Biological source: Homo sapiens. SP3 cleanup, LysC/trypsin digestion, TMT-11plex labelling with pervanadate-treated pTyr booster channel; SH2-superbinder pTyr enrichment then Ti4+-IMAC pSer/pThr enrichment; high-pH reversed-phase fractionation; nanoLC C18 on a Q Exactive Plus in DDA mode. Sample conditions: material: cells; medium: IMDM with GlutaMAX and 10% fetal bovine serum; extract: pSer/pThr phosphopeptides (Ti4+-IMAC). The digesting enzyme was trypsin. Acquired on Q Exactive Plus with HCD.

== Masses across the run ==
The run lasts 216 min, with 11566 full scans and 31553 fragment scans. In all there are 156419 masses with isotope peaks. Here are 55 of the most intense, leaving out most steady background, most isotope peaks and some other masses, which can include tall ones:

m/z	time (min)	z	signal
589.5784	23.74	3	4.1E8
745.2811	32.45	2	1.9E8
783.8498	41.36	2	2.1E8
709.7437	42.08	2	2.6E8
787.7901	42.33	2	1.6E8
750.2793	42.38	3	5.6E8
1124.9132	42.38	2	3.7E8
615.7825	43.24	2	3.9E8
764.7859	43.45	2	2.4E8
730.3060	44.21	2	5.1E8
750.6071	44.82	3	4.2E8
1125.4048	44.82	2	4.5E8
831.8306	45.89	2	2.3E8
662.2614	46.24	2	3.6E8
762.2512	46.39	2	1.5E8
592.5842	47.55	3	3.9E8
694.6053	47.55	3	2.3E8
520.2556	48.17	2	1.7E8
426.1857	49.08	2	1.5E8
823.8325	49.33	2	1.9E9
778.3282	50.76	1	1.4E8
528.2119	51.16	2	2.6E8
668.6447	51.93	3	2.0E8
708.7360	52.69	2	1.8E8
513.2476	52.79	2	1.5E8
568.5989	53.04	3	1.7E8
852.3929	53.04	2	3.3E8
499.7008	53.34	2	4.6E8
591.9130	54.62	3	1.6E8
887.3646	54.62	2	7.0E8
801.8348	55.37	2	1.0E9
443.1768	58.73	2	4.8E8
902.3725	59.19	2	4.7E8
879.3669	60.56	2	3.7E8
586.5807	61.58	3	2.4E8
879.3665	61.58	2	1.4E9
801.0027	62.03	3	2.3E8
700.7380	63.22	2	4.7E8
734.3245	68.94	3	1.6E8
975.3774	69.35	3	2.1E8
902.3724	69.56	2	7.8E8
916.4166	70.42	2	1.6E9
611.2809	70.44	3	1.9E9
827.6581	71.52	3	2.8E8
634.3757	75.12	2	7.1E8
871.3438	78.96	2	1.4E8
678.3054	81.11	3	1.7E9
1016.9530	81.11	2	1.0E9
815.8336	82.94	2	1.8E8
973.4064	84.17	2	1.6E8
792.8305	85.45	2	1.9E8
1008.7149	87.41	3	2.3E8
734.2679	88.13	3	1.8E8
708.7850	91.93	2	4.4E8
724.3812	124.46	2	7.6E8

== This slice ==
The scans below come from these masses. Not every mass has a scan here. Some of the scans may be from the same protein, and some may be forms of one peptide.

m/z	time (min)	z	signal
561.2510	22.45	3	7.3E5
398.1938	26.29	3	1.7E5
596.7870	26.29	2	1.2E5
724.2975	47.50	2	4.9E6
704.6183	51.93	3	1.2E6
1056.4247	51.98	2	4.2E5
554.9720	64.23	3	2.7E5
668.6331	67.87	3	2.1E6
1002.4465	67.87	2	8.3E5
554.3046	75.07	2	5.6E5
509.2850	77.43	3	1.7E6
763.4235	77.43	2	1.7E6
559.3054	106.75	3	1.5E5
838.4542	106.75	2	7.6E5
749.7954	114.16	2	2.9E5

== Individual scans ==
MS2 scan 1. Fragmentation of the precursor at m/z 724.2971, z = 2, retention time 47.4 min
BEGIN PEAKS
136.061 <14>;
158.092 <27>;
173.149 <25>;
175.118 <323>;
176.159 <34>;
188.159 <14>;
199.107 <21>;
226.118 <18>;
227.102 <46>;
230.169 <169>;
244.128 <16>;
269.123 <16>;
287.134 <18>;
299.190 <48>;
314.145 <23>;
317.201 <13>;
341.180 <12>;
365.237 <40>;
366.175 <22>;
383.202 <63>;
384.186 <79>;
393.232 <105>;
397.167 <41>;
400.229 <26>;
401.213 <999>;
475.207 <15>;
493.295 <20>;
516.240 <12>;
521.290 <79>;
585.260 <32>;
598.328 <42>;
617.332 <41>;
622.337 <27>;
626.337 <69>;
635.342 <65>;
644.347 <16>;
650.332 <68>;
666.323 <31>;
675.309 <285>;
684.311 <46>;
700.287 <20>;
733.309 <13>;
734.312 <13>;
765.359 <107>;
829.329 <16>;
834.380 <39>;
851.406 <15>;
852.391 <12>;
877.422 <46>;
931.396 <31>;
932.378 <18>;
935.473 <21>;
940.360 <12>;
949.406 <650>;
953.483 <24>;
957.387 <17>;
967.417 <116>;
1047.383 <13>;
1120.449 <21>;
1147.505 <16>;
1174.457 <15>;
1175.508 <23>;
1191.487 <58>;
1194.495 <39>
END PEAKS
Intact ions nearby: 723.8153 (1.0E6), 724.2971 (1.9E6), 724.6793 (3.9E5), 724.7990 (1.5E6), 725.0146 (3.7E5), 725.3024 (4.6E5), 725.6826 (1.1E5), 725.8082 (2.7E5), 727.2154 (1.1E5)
Peptide call: (+229.16)-YQEDS(+79.97)DPER (0.90)
Protein: RNA demethylase ALKBH5 (ALKBH5, Q6P6C2)
Interpreted peaks:
| m/z | ion |
|---|---|
| 175.118 | y1 |
| 401.213 | y3 |
| 516.240 | y4 |
| 393.232 | b1 |
| 521.290 | b2 |
| 650.332 | b3 |
| 765.359 | b4 |
| 1047.383 | b6 |
| 158.092 | y1-NH3 |
| 287.134 | y2-NH3 |
| 383.202 | y3-H2O |
| 384.186 | y3-NH3 |
| 585.260 | y5-H3PO4 |
| 700.287 | y6-H3PO4 |
| 829.329 | y7-H3PO4 |
| 957.387 | y8-H3PO4 |
| 834.380 | b5-H3PO4 |
| 949.406 | b6-H3PO4 |
| 1175.508 | b8-H3PO4 |
| 365.237 | a1 |
| 493.295 | a2 |
| 622.337 | a3 |
| 675.309 | prec-H3PO4^2+ |
| 199.107 | internal-PE-CO |
| 227.102 | internal-PE |
| 230.169 | whole tag |

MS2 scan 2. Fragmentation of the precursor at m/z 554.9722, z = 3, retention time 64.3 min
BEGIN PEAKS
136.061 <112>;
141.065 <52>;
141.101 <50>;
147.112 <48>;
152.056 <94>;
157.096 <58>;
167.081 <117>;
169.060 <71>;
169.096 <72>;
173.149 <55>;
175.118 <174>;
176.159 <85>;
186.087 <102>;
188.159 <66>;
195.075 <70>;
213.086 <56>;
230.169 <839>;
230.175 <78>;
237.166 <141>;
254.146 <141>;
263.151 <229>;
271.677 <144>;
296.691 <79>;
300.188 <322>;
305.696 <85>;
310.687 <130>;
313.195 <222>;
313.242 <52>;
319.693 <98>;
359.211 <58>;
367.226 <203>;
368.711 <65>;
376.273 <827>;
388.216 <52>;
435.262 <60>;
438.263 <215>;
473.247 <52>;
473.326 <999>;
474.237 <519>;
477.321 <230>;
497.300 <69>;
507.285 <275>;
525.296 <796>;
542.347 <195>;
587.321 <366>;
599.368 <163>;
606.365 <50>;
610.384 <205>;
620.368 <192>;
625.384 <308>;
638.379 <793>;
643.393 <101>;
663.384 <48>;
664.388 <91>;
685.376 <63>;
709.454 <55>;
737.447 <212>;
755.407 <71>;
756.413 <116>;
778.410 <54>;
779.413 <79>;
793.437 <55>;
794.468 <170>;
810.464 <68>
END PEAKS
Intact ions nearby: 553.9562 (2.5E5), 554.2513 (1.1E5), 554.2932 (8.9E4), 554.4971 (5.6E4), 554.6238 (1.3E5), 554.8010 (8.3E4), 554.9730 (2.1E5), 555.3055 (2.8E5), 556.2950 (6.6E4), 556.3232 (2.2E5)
Peptide call: (+229.16)-HASLVGQTS(+79.97)PK(+229.16) (0.98)
Protein: Nucleolar protein 58 (NOP58, Q9Y2X3)
Interpreted peaks:
| m/z | ion |
|---|---|
| 376.273 | y1 |
| 473.326 | y2 |
| 237.166 | y2^2+ |
| 367.226 | b1 |
| 438.263 | b2 |
| 525.296 | b3 |
| 263.151 | b3^2+ |
| 638.379 | b4 |
| 319.693 | b4^2+ |
| 737.447 | b5 |
| 794.468 | b6 |
| 542.347 | y3-H3PO4 |
| 271.677 | y3-H3PO4^2+ |
| 643.393 | y4-H3PO4 |
| 507.285 | b3-H2O |
| 254.146 | b3-H2O^2+ |
| 620.368 | b4-H2O |
| 310.687 | b4-H2O^2+ |
| 497.300 | a3 |
| 610.384 | a4 |
| 709.454 | a5 |
| 157.096 | internal-VG |
| 186.087 | internal-GQ |
| 300.188 | internal-SLV |
| 230.169 | whole tag |

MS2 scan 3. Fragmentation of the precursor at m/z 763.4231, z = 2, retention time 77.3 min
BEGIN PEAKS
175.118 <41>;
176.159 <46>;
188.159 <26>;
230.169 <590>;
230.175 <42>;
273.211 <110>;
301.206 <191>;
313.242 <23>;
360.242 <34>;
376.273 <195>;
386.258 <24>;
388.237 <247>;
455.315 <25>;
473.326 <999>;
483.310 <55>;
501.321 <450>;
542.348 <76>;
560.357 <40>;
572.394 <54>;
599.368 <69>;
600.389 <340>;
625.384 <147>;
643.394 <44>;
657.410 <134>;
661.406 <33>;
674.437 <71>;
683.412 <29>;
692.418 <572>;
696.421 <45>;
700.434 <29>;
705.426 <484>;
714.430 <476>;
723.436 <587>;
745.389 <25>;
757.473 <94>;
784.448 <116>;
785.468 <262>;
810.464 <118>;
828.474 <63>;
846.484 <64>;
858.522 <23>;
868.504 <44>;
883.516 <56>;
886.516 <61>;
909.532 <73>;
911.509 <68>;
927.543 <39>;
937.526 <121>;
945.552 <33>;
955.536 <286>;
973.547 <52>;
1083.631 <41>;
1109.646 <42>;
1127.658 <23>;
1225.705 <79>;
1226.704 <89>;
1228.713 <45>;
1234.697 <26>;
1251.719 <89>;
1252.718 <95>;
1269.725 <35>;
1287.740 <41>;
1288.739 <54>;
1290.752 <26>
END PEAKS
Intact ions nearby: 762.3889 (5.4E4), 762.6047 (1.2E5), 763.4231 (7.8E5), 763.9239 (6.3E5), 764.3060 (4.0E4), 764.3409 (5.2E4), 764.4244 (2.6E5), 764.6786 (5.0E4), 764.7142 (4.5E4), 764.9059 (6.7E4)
Against scan 2, the neutral mass is about 137.06 Da lighter. The peaks in common include that scan's y1 and y2. Shifted by that mass: scan 2's b2 to 301.206 (b1 here), b3 to 388.237 (b2 here), b4 to 501.321 (b3 here), b5 to 600.389 (b4 here), b6 to 657.410 (b5 here).
Peptide call: (+229.16)-ASLVGQTS(+79.97)PK(+229.16) (0.95); or (+229.16)-ASLVGQT(+79.97)SPK(+229.16) (0.05)
The peaks do not settle the modification site.
Protein: Nucleolar protein 58 (NOP58, Q9Y2X3)
Interpreted peaks (top candidate):
| m/z | ion |
|---|---|
| 376.273 | y1 |
| 473.326 | y2 |
| 301.206 | b1 |
| 388.237 | b2 |
| 501.321 | b3 |
| 600.389 | b4 |
| 657.410 | b5 |
| 785.468 | b6 |
| 886.516 | b7 |
| 455.315 | y2-H2O |
| 542.348 | y3-H3PO4 |
| 643.394 | y4-H3PO4 |
| 828.474 | y6-H3PO4 |
| 927.543 | y7-H3PO4 |
| 1127.658 | y9-H3PO4 |
| 483.310 | b3-H2O |
| 868.504 | b7-H2O |
| 955.536 | b8-H3PO4 |
| 273.211 | a1 |
| 360.242 | a2 |
| 572.394 | a4 |
| 757.473 | a6 |
| 858.522 | a7 |
| 714.430 | prec-H3PO4^2+ |
| 230.169 | whole tag |

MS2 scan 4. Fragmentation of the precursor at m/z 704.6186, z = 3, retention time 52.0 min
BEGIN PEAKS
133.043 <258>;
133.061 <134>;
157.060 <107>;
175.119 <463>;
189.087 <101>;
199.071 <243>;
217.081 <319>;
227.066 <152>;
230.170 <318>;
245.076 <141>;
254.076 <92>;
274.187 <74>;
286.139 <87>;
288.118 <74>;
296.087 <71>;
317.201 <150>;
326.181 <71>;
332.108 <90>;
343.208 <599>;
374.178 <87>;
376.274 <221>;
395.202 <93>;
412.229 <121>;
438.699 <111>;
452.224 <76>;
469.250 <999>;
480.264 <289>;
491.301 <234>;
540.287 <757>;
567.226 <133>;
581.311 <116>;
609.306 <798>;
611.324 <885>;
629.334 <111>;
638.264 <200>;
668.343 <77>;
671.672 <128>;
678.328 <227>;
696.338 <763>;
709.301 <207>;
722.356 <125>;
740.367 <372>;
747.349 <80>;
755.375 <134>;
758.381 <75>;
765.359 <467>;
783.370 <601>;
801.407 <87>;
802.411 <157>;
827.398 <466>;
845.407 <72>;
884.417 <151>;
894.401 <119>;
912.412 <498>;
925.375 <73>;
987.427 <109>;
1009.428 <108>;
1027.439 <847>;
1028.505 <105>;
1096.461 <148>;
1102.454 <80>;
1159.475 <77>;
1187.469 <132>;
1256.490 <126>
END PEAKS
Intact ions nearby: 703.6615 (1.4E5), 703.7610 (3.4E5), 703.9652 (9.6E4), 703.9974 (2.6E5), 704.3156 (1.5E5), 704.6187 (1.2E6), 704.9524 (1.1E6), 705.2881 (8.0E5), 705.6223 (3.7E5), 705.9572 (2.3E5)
Peptide call: (+229.16)-SYESSEDC(+57.02)SEAAGS(+79.97)PAR (0.99)
Protein: RNA demethylase ALKBH5 (ALKBH5, Q6P6C2)
Interpreted peaks:
| m/z | ion |
|---|---|
| 175.119 | y1 |
| 343.208 | y3 |
| 567.226 | y5 |
| 638.264 | y6 |
| 709.301 | y7 |
| 925.375 | y9 |
| 317.201 | b1 |
| 480.264 | b2 |
| 609.306 | b3 |
| 696.338 | b4 |
| 783.370 | b5 |
| 912.412 | b6 |
| 1027.439 | b7 |
| 1187.469 | b8 |
| 326.181 | y3-NH3 |
| 412.229 | y4-H3PO4 |
| 469.250 | y5-H3PO4 |
| 540.287 | y6-H3PO4 |
| 611.324 | y7-H3PO4 |
| 740.367 | y8-H3PO4 |
| 827.398 | y9-H3PO4 |
| 987.427 | y10-H3PO4 |
| 1102.454 | y11-H3PO4 |
| 678.328 | b4-H2O |
| 765.359 | b5-H2O |
| 894.401 | b6-H2O |
| 1009.428 | b7-H2O |
| 1256.490 | b9-H2O |
| 581.311 | a3 |
| 668.343 | a4 |
| 755.375 | a5 |
| 884.417 | a6 |
| 1159.475 | a8 |
| 189.087 | internal-ES-CO |
| 199.071 | internal-ES-H2O |
| 217.081 | internal-ES |
| 227.066 | internal-ED-H2O |
| 245.076 | internal-ED |
| 288.118 | internal-SEA |
| 332.108 | internal-SED |
| 133.043 | imm C(cam) |
| 230.170 | whole tag |

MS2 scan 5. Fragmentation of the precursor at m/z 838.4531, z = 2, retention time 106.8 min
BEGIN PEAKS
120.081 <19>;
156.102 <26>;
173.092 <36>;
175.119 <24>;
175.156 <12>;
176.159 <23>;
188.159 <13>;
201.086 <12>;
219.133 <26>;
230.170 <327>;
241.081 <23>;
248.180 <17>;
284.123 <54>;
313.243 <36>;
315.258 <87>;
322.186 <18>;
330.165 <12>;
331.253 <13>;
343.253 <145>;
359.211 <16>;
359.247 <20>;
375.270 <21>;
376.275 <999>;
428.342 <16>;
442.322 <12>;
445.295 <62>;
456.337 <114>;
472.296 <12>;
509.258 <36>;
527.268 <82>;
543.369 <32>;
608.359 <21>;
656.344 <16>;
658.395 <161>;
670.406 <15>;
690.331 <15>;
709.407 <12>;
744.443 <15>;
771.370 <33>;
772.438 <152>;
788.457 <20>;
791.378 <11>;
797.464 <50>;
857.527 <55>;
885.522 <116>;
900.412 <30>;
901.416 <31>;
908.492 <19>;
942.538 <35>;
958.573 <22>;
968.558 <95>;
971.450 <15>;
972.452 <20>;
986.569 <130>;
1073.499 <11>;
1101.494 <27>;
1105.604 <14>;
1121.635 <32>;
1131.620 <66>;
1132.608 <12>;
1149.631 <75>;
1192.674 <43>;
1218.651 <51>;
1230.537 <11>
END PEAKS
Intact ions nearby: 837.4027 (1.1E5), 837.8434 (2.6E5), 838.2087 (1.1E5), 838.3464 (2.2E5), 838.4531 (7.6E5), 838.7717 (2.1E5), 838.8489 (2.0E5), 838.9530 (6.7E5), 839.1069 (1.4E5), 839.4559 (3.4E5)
Peptide call: (+229.16)-IISDNLTYC(+47.98)K(+229.16) (0.90)
Protein: Nucleolar protein 58 (NOP58, Q9Y2X3)
Interpreted peaks:
| m/z | ion |
|---|---|
| 376.275 | y1 |
| 527.268 | y2 |
| 690.331 | y3 |
| 791.378 | y4 |
| 343.253 | b1 |
| 456.337 | b2 |
| 543.369 | b3 |
| 658.395 | b4 |
| 772.438 | b5 |
| 885.522 | b6 |
| 986.569 | b7 |
| 1149.631 | b8 |
| 359.247 | y1-NH3 |
| 509.258 | y2-H2O |
| 968.558 | b7-H2O |
| 1131.620 | b8-H2O |
| 1132.608 | b8-NH3 |
| 315.258 | a1 |
| 428.342 | a2 |
| 744.443 | a5 |
| 857.527 | a6 |
| 958.573 | a7 |
| 1121.635 | a8 |
| 230.170 | whole tag |

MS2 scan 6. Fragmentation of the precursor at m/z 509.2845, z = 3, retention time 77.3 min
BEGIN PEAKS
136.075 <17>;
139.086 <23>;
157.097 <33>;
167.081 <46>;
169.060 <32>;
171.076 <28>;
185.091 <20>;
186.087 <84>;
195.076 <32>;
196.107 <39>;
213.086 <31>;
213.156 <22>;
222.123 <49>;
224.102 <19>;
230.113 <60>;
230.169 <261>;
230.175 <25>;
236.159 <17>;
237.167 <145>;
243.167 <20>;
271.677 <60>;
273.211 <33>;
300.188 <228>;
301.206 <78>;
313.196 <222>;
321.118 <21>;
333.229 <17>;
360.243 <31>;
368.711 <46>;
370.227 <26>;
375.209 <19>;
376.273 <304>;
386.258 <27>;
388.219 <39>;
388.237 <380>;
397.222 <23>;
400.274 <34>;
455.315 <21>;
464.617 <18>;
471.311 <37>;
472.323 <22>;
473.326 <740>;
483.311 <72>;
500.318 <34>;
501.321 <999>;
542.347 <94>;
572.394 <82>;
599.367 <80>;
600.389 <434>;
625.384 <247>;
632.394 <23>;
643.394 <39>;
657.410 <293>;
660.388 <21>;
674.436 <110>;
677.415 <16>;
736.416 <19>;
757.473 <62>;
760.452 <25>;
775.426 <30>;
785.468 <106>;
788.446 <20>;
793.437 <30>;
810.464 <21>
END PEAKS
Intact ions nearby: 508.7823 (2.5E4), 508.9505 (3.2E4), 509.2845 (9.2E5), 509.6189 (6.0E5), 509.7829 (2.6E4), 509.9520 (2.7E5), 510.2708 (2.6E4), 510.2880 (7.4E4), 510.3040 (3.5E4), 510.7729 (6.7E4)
The same neutral mass as scan 3, at another charge and at about the same time. Shared peaks include that scan's b1, b2, b3, b4, b5, b6, y1 and y2.
Peptide call: (+229.16)-ASLVGQTS(+79.97)PK(+229.16) (0.99)
Protein: Nucleolar protein 58 (NOP58, Q9Y2X3)
Interpreted peaks:
| m/z | ion |
|---|---|
| 376.273 | y1 |
| 473.326 | y2 |
| 237.167 | y2^2+ |
| 301.206 | b1 |
| 388.237 | b2 |
| 501.321 | b3 |
| 600.389 | b4 |
| 657.410 | b5 |
| 785.468 | b6 |
| 455.315 | y2-H2O |
| 542.347 | y3-H3PO4 |
| 271.677 | y3-H3PO4^2+ |
| 643.394 | y4-H3PO4 |
| 370.227 | b2-H2O |
| 483.311 | b3-H2O |
| 273.211 | a1 |
| 360.243 | a2 |
| 572.394 | a4 |
| 757.473 | a6 |
| 157.097 | internal-VG |
| 186.087 | internal-GQ |
| 230.113 | internal-QT |
| 300.188 | internal-SLV |
| 230.169 | whole tag |

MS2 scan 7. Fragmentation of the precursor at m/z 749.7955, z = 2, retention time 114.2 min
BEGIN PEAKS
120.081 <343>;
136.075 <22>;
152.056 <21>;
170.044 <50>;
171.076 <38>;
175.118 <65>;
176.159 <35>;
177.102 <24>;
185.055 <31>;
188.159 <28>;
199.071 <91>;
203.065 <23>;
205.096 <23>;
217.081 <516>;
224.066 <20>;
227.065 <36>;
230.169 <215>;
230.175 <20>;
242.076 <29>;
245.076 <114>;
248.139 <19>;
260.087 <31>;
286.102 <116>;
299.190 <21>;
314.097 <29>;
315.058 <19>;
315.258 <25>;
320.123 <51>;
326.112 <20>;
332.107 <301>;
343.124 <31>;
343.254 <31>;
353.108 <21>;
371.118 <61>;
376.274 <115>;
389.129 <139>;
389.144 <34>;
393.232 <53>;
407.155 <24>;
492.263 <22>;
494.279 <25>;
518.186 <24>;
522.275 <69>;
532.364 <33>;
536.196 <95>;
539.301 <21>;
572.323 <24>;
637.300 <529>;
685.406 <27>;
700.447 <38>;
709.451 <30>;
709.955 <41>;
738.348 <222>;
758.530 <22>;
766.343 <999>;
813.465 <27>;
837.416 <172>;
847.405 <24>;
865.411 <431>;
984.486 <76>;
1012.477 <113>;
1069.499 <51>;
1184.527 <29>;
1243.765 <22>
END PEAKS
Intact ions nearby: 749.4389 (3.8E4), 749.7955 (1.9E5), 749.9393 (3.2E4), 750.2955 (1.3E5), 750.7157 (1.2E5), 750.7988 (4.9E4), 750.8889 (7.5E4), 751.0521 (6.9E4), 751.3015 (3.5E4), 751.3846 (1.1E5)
Peptide call: (+229.16)-YEDEVFGDS(+79.97)E (0.99)
Protein: Ras GTPase-activating protein-binding protein 2 (G3BP2, Q9UN86)
Interpreted peaks:
| m/z | ion |
|---|---|
| 315.058 | y2 |
| 393.232 | b1 |
| 522.275 | b2 |
| 637.300 | b3 |
| 766.343 | b4 |
| 865.411 | b5 |
| 1012.477 | b6 |
| 1069.499 | b7 |
| 1184.527 | b8 |
| 217.081 | y2-H3PO4 |
| 332.107 | y3-H3PO4 |
| 389.129 | y4-H3PO4 |
| 536.196 | y5-H3PO4 |
| 847.405 | b5-H2O |
| 494.279 | a2 |
| 738.348 | a4 |
| 837.416 | a5 |
| 984.486 | a6 |
| 177.102 | internal-FG-CO |
| 205.096 | internal-FG |
| 227.065 | internal-ED-H2O |
| 245.076 | internal-ED |
| 320.123 | internal-FGD |
| 120.081 | imm F |
| 136.075 | imm Y |
| 230.169 | whole tag |

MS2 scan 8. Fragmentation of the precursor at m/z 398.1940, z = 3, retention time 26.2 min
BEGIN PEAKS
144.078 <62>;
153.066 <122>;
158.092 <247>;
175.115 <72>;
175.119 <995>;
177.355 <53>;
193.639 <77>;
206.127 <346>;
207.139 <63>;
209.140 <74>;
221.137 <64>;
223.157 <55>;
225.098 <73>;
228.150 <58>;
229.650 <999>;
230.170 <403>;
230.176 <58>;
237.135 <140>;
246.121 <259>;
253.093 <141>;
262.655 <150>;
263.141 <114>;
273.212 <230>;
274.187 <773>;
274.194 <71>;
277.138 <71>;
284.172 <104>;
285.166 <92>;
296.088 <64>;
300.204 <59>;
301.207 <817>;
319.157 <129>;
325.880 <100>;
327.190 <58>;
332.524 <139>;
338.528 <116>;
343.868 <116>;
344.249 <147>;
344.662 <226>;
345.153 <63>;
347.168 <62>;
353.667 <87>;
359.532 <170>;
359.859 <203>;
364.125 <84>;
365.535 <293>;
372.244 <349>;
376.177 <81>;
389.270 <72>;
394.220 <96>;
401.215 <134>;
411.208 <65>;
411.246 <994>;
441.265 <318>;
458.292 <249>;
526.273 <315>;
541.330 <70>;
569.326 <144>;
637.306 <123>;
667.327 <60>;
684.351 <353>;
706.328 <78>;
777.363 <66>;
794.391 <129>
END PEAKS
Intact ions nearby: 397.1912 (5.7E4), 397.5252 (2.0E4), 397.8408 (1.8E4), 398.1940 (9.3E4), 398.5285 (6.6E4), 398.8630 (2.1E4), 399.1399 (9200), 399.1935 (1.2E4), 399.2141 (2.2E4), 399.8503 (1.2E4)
Peptide call: (+229.16)-AAS(+79.97)QDHVR (0.99)
Protein: Nitric oxide synthase-interacting protein (NOSIP, Q9Y314)
Interpreted peaks:
| m/z | ion |
|---|---|
| 175.119 | y1 |
| 274.187 | y2 |
| 411.246 | y3 |
| 206.127 | y3^2+ |
| 526.273 | y4 |
| 301.207 | b1 |
| 372.244 | b2 |
| 158.092 | y1-NH3 |
| 394.220 | y3-NH3 |
| 637.306 | y5-NH3 |
| 319.157 | y5-NH3^2+ |
| 794.391 | y7-H3PO4 |
| 441.265 | b3-H3PO4 |
| 569.326 | b4-H3PO4 |
| 684.351 | b5-H3PO4 |
| 411.208 | b6-H3PO4^2+ |
| 273.212 | a1 |
| 344.249 | a2 |
| 365.535 | prec-H3PO4^3+ |
| 209.140 | internal-HV-CO |
| 225.098 | internal-DH-CO |
| 237.135 | internal-HV |
| 253.093 | internal-DH |
| 230.170 | whole tag |

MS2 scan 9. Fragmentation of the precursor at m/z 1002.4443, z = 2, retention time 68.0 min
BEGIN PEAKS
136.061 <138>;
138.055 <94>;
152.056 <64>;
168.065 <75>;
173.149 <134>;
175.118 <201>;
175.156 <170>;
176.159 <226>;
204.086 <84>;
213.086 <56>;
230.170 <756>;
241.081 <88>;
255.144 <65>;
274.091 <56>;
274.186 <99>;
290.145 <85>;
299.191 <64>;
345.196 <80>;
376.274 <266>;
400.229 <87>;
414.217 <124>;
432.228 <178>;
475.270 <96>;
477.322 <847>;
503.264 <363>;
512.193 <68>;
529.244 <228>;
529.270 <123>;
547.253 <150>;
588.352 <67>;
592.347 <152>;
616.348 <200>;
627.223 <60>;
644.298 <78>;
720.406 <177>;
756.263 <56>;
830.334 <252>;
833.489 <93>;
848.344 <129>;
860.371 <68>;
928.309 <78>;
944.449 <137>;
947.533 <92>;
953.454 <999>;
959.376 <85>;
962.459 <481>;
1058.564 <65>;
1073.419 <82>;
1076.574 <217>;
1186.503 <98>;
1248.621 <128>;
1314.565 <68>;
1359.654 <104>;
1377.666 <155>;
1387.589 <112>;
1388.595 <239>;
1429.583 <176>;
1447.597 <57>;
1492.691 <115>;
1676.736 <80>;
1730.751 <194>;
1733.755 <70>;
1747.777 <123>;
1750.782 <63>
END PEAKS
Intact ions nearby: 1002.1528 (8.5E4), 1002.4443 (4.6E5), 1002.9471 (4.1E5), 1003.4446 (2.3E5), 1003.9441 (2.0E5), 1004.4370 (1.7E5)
Peptide call: (+229.16)-S(+79.97)DDEGDENLQDTK(+229.16) (0.99)
Protein: Transcription factor 4 (TCF4, P15884)
Interpreted peaks:
| m/z | ion |
|---|---|
| 376.274 | y1 |
| 477.322 | y2 |
| 592.347 | y3 |
| 720.406 | y4 |
| 833.489 | y5 |
| 947.533 | y6 |
| 1076.574 | y7 |
| 1248.621 | y9 |
| 1377.666 | y10 |
| 1492.691 | y11 |
| 512.193 | b2 |
| 627.223 | b3 |
| 756.263 | b4 |
| 928.309 | b6 |
| 1058.564 | y7-H2O |
| 1359.654 | y10-H2O |
| 414.217 | b2-H3PO4 |
| 529.244 | b3-H3PO4 |
| 830.334 | b6-H3PO4 |
| 959.376 | b7-H3PO4 |
| 1073.419 | b8-H3PO4 |
| 1186.503 | b9-H3PO4 |
| 1314.565 | b10-H3PO4 |
| 1429.583 | b11-H3PO4 |
| 953.454 | prec-H3PO4^2+ |
| 230.170 | whole tag |

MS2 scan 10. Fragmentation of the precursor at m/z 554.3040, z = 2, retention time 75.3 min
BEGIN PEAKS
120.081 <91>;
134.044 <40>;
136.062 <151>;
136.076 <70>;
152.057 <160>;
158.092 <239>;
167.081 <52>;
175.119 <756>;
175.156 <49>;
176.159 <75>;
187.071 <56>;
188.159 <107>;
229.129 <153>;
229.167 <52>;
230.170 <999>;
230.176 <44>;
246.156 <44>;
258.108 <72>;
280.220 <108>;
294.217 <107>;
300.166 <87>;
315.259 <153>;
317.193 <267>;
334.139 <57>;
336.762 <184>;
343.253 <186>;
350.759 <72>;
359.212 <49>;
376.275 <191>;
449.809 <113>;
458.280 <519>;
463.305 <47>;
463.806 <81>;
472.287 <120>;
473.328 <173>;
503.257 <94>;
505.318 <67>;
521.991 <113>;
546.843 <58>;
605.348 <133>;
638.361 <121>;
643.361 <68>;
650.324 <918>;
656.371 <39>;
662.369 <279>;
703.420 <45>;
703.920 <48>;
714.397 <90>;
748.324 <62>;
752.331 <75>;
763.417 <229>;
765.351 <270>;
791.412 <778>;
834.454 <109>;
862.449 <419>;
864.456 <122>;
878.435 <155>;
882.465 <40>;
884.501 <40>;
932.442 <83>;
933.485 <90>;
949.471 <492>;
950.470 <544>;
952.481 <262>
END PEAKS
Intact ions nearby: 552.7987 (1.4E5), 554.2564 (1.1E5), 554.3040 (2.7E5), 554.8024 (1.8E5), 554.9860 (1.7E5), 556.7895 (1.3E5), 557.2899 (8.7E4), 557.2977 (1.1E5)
Peptide call: (+229.16)-IDFGEAAR (0.99)
Protein: Guanine nucleotide-binding protein G(i) subunit alpha-3 (GNAI3, P08754)
Interpreted peaks:
| m/z | ion |
|---|---|
| 175.119 | y1 |
| 246.156 | y2 |
| 317.193 | y3 |
| 503.257 | y5 |
| 650.324 | y6 |
| 765.351 | y7 |
| 343.253 | b1 |
| 458.280 | b2 |
| 605.348 | b3 |
| 662.369 | b4 |
| 791.412 | b5 |
| 862.449 | b6 |
| 933.485 | b7 |
| 158.092 | y1-NH3 |
| 229.129 | y2-NH3 |
| 300.166 | y3-NH3 |
| 748.324 | y7-NH3 |
| 315.259 | a1 |
| 763.417 | a5 |
| 834.454 | a6 |
| 187.071 | internal-GE |
| 258.108 | internal-GEA |
| 334.139 | internal-FGE |
| 120.081 | imm F |
| 230.170 | whole tag |

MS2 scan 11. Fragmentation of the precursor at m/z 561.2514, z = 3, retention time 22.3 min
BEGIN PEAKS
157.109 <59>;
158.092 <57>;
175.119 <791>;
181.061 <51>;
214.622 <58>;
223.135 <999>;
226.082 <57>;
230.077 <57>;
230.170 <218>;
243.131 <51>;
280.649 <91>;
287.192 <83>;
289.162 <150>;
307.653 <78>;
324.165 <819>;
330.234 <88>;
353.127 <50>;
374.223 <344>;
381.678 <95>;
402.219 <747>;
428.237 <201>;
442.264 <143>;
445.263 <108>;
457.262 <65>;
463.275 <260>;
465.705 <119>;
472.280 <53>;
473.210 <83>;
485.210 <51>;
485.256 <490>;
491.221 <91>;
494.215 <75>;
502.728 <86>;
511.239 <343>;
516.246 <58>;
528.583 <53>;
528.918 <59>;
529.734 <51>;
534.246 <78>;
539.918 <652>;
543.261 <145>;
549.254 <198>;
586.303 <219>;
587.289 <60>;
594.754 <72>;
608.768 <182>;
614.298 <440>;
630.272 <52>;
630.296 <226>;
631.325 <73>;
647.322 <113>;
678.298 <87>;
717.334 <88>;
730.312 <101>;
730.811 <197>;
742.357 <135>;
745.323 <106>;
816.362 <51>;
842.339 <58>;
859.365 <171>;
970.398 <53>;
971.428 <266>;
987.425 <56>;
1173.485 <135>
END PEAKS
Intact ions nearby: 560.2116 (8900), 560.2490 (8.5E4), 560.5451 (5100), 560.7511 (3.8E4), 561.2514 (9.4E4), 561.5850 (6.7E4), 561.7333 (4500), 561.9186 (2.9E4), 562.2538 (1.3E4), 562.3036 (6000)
Peptide call: (+229.16)-GDM(+15.99)EQNDSDNRR (0.99)
Protein: Ras GTPase-activating protein-binding protein 2 (G3BP2, Q9UN86)
Interpreted peaks:
| m/z | ion |
|---|---|
| 175.119 | y1 |
| 445.263 | y3 |
| 223.135 | y3^2+ |
| 280.649 | y4^2+ |
| 647.322 | y5 |
| 324.165 | y5^2+ |
| 381.678 | y6^2+ |
| 502.728 | y8^2+ |
| 287.192 | b1 |
| 402.219 | b2 |
| 549.254 | b3 |
| 678.298 | b4 |
| 157.109 | y1-H2O |
| 158.092 | y1-NH3 |
| 428.237 | y3-NH3 |
| 214.622 | y3-NH3^2+ |
| 543.261 | y4-NH3 |
| 630.296 | y5-NH3 |
| 745.323 | y6-NH3 |
| 859.365 | y7-NH3 |
| 987.425 | y8-NH3 |
| 494.215 | y8-NH3^2+ |
| 485.256 | b3-CH4SO |
| 614.298 | b4-CH4SO |
| 742.357 | b5-CH4SO |
| 971.428 | b7-CH4SO |
| 1173.485 | b9-CH4SO |
| 374.223 | a2 |
| 539.918 | prec-CH4SO^3+ |
| 230.077 | internal-ND |
| 473.210 | internal-SDNR |
| 230.170 | whole tag |

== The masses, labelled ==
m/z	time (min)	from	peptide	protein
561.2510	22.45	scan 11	(+229.16)-GDM(+15.99)EQNDSDNRR	G3BP2
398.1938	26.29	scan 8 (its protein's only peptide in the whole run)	(+229.16)-AAS(+79.97)QDHVR	NOSIP (rests on one peptide)
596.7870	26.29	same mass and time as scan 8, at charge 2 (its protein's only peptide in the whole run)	(+229.16)-AAS(+79.97)QDHVR	NOSIP (rests on one peptide)
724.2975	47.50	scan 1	(+229.16)-YQEDS(+79.97)DPER	ALKBH5
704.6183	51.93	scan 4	(+229.16)-SYESSEDC(+57.02)SEAAGS(+79.97)PAR	ALKBH5
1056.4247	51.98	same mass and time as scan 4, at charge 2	(+229.16)-SYESSEDC(+57.02)SEAAGS(+79.97)PAR	ALKBH5
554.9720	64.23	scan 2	(+229.16)-HASLVGQTS(+79.97)PK(+229.16)	NOP58
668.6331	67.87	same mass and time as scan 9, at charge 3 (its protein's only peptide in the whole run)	(+229.16)-S(+79.97)DDEGDENLQDTK(+229.16)	TCF4 (rests on one peptide)
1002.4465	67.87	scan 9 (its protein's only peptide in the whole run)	(+229.16)-S(+79.97)DDEGDENLQDTK(+229.16)	TCF4 (rests on one peptide)
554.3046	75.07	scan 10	(+229.16)-IDFGEAAR	GNAI3
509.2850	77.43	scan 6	(+229.16)-ASLVGQTS(+79.97)PK(+229.16)	NOP58
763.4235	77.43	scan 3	(+229.16)-ASLVGQTS(+79.97)PK(+229.16) (site uncertain)	NOP58
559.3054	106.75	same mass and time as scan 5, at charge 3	(+229.16)-IISDNLTYC(+47.98)K(+229.16)	NOP58
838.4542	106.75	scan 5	(+229.16)-IISDNLTYC(+47.98)K(+229.16)	NOP58
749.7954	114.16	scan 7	(+229.16)-YEDEVFGDS(+79.97)E	G3BP2

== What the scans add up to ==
- Scans 1 and 4: 2 peptides of RNA demethylase ALKBH5 (ALKBH5, Q6P6C2). These scans cover residues 60-68 and 371-387 of its 394 residues.
- Scans 2, 3, 5 and 6: 3 peptides of Nucleolar protein 58 (NOP58, Q9Y2X3). These scans cover residues 197-206 and 343-353 of its 529 residues.
- Scans 7 and 11: 2 peptides of Ras GTPase-activating protein-binding protein 2 (G3BP2, Q9UN86). These scans cover residues 133-142 and 312-323 of its 482 residues.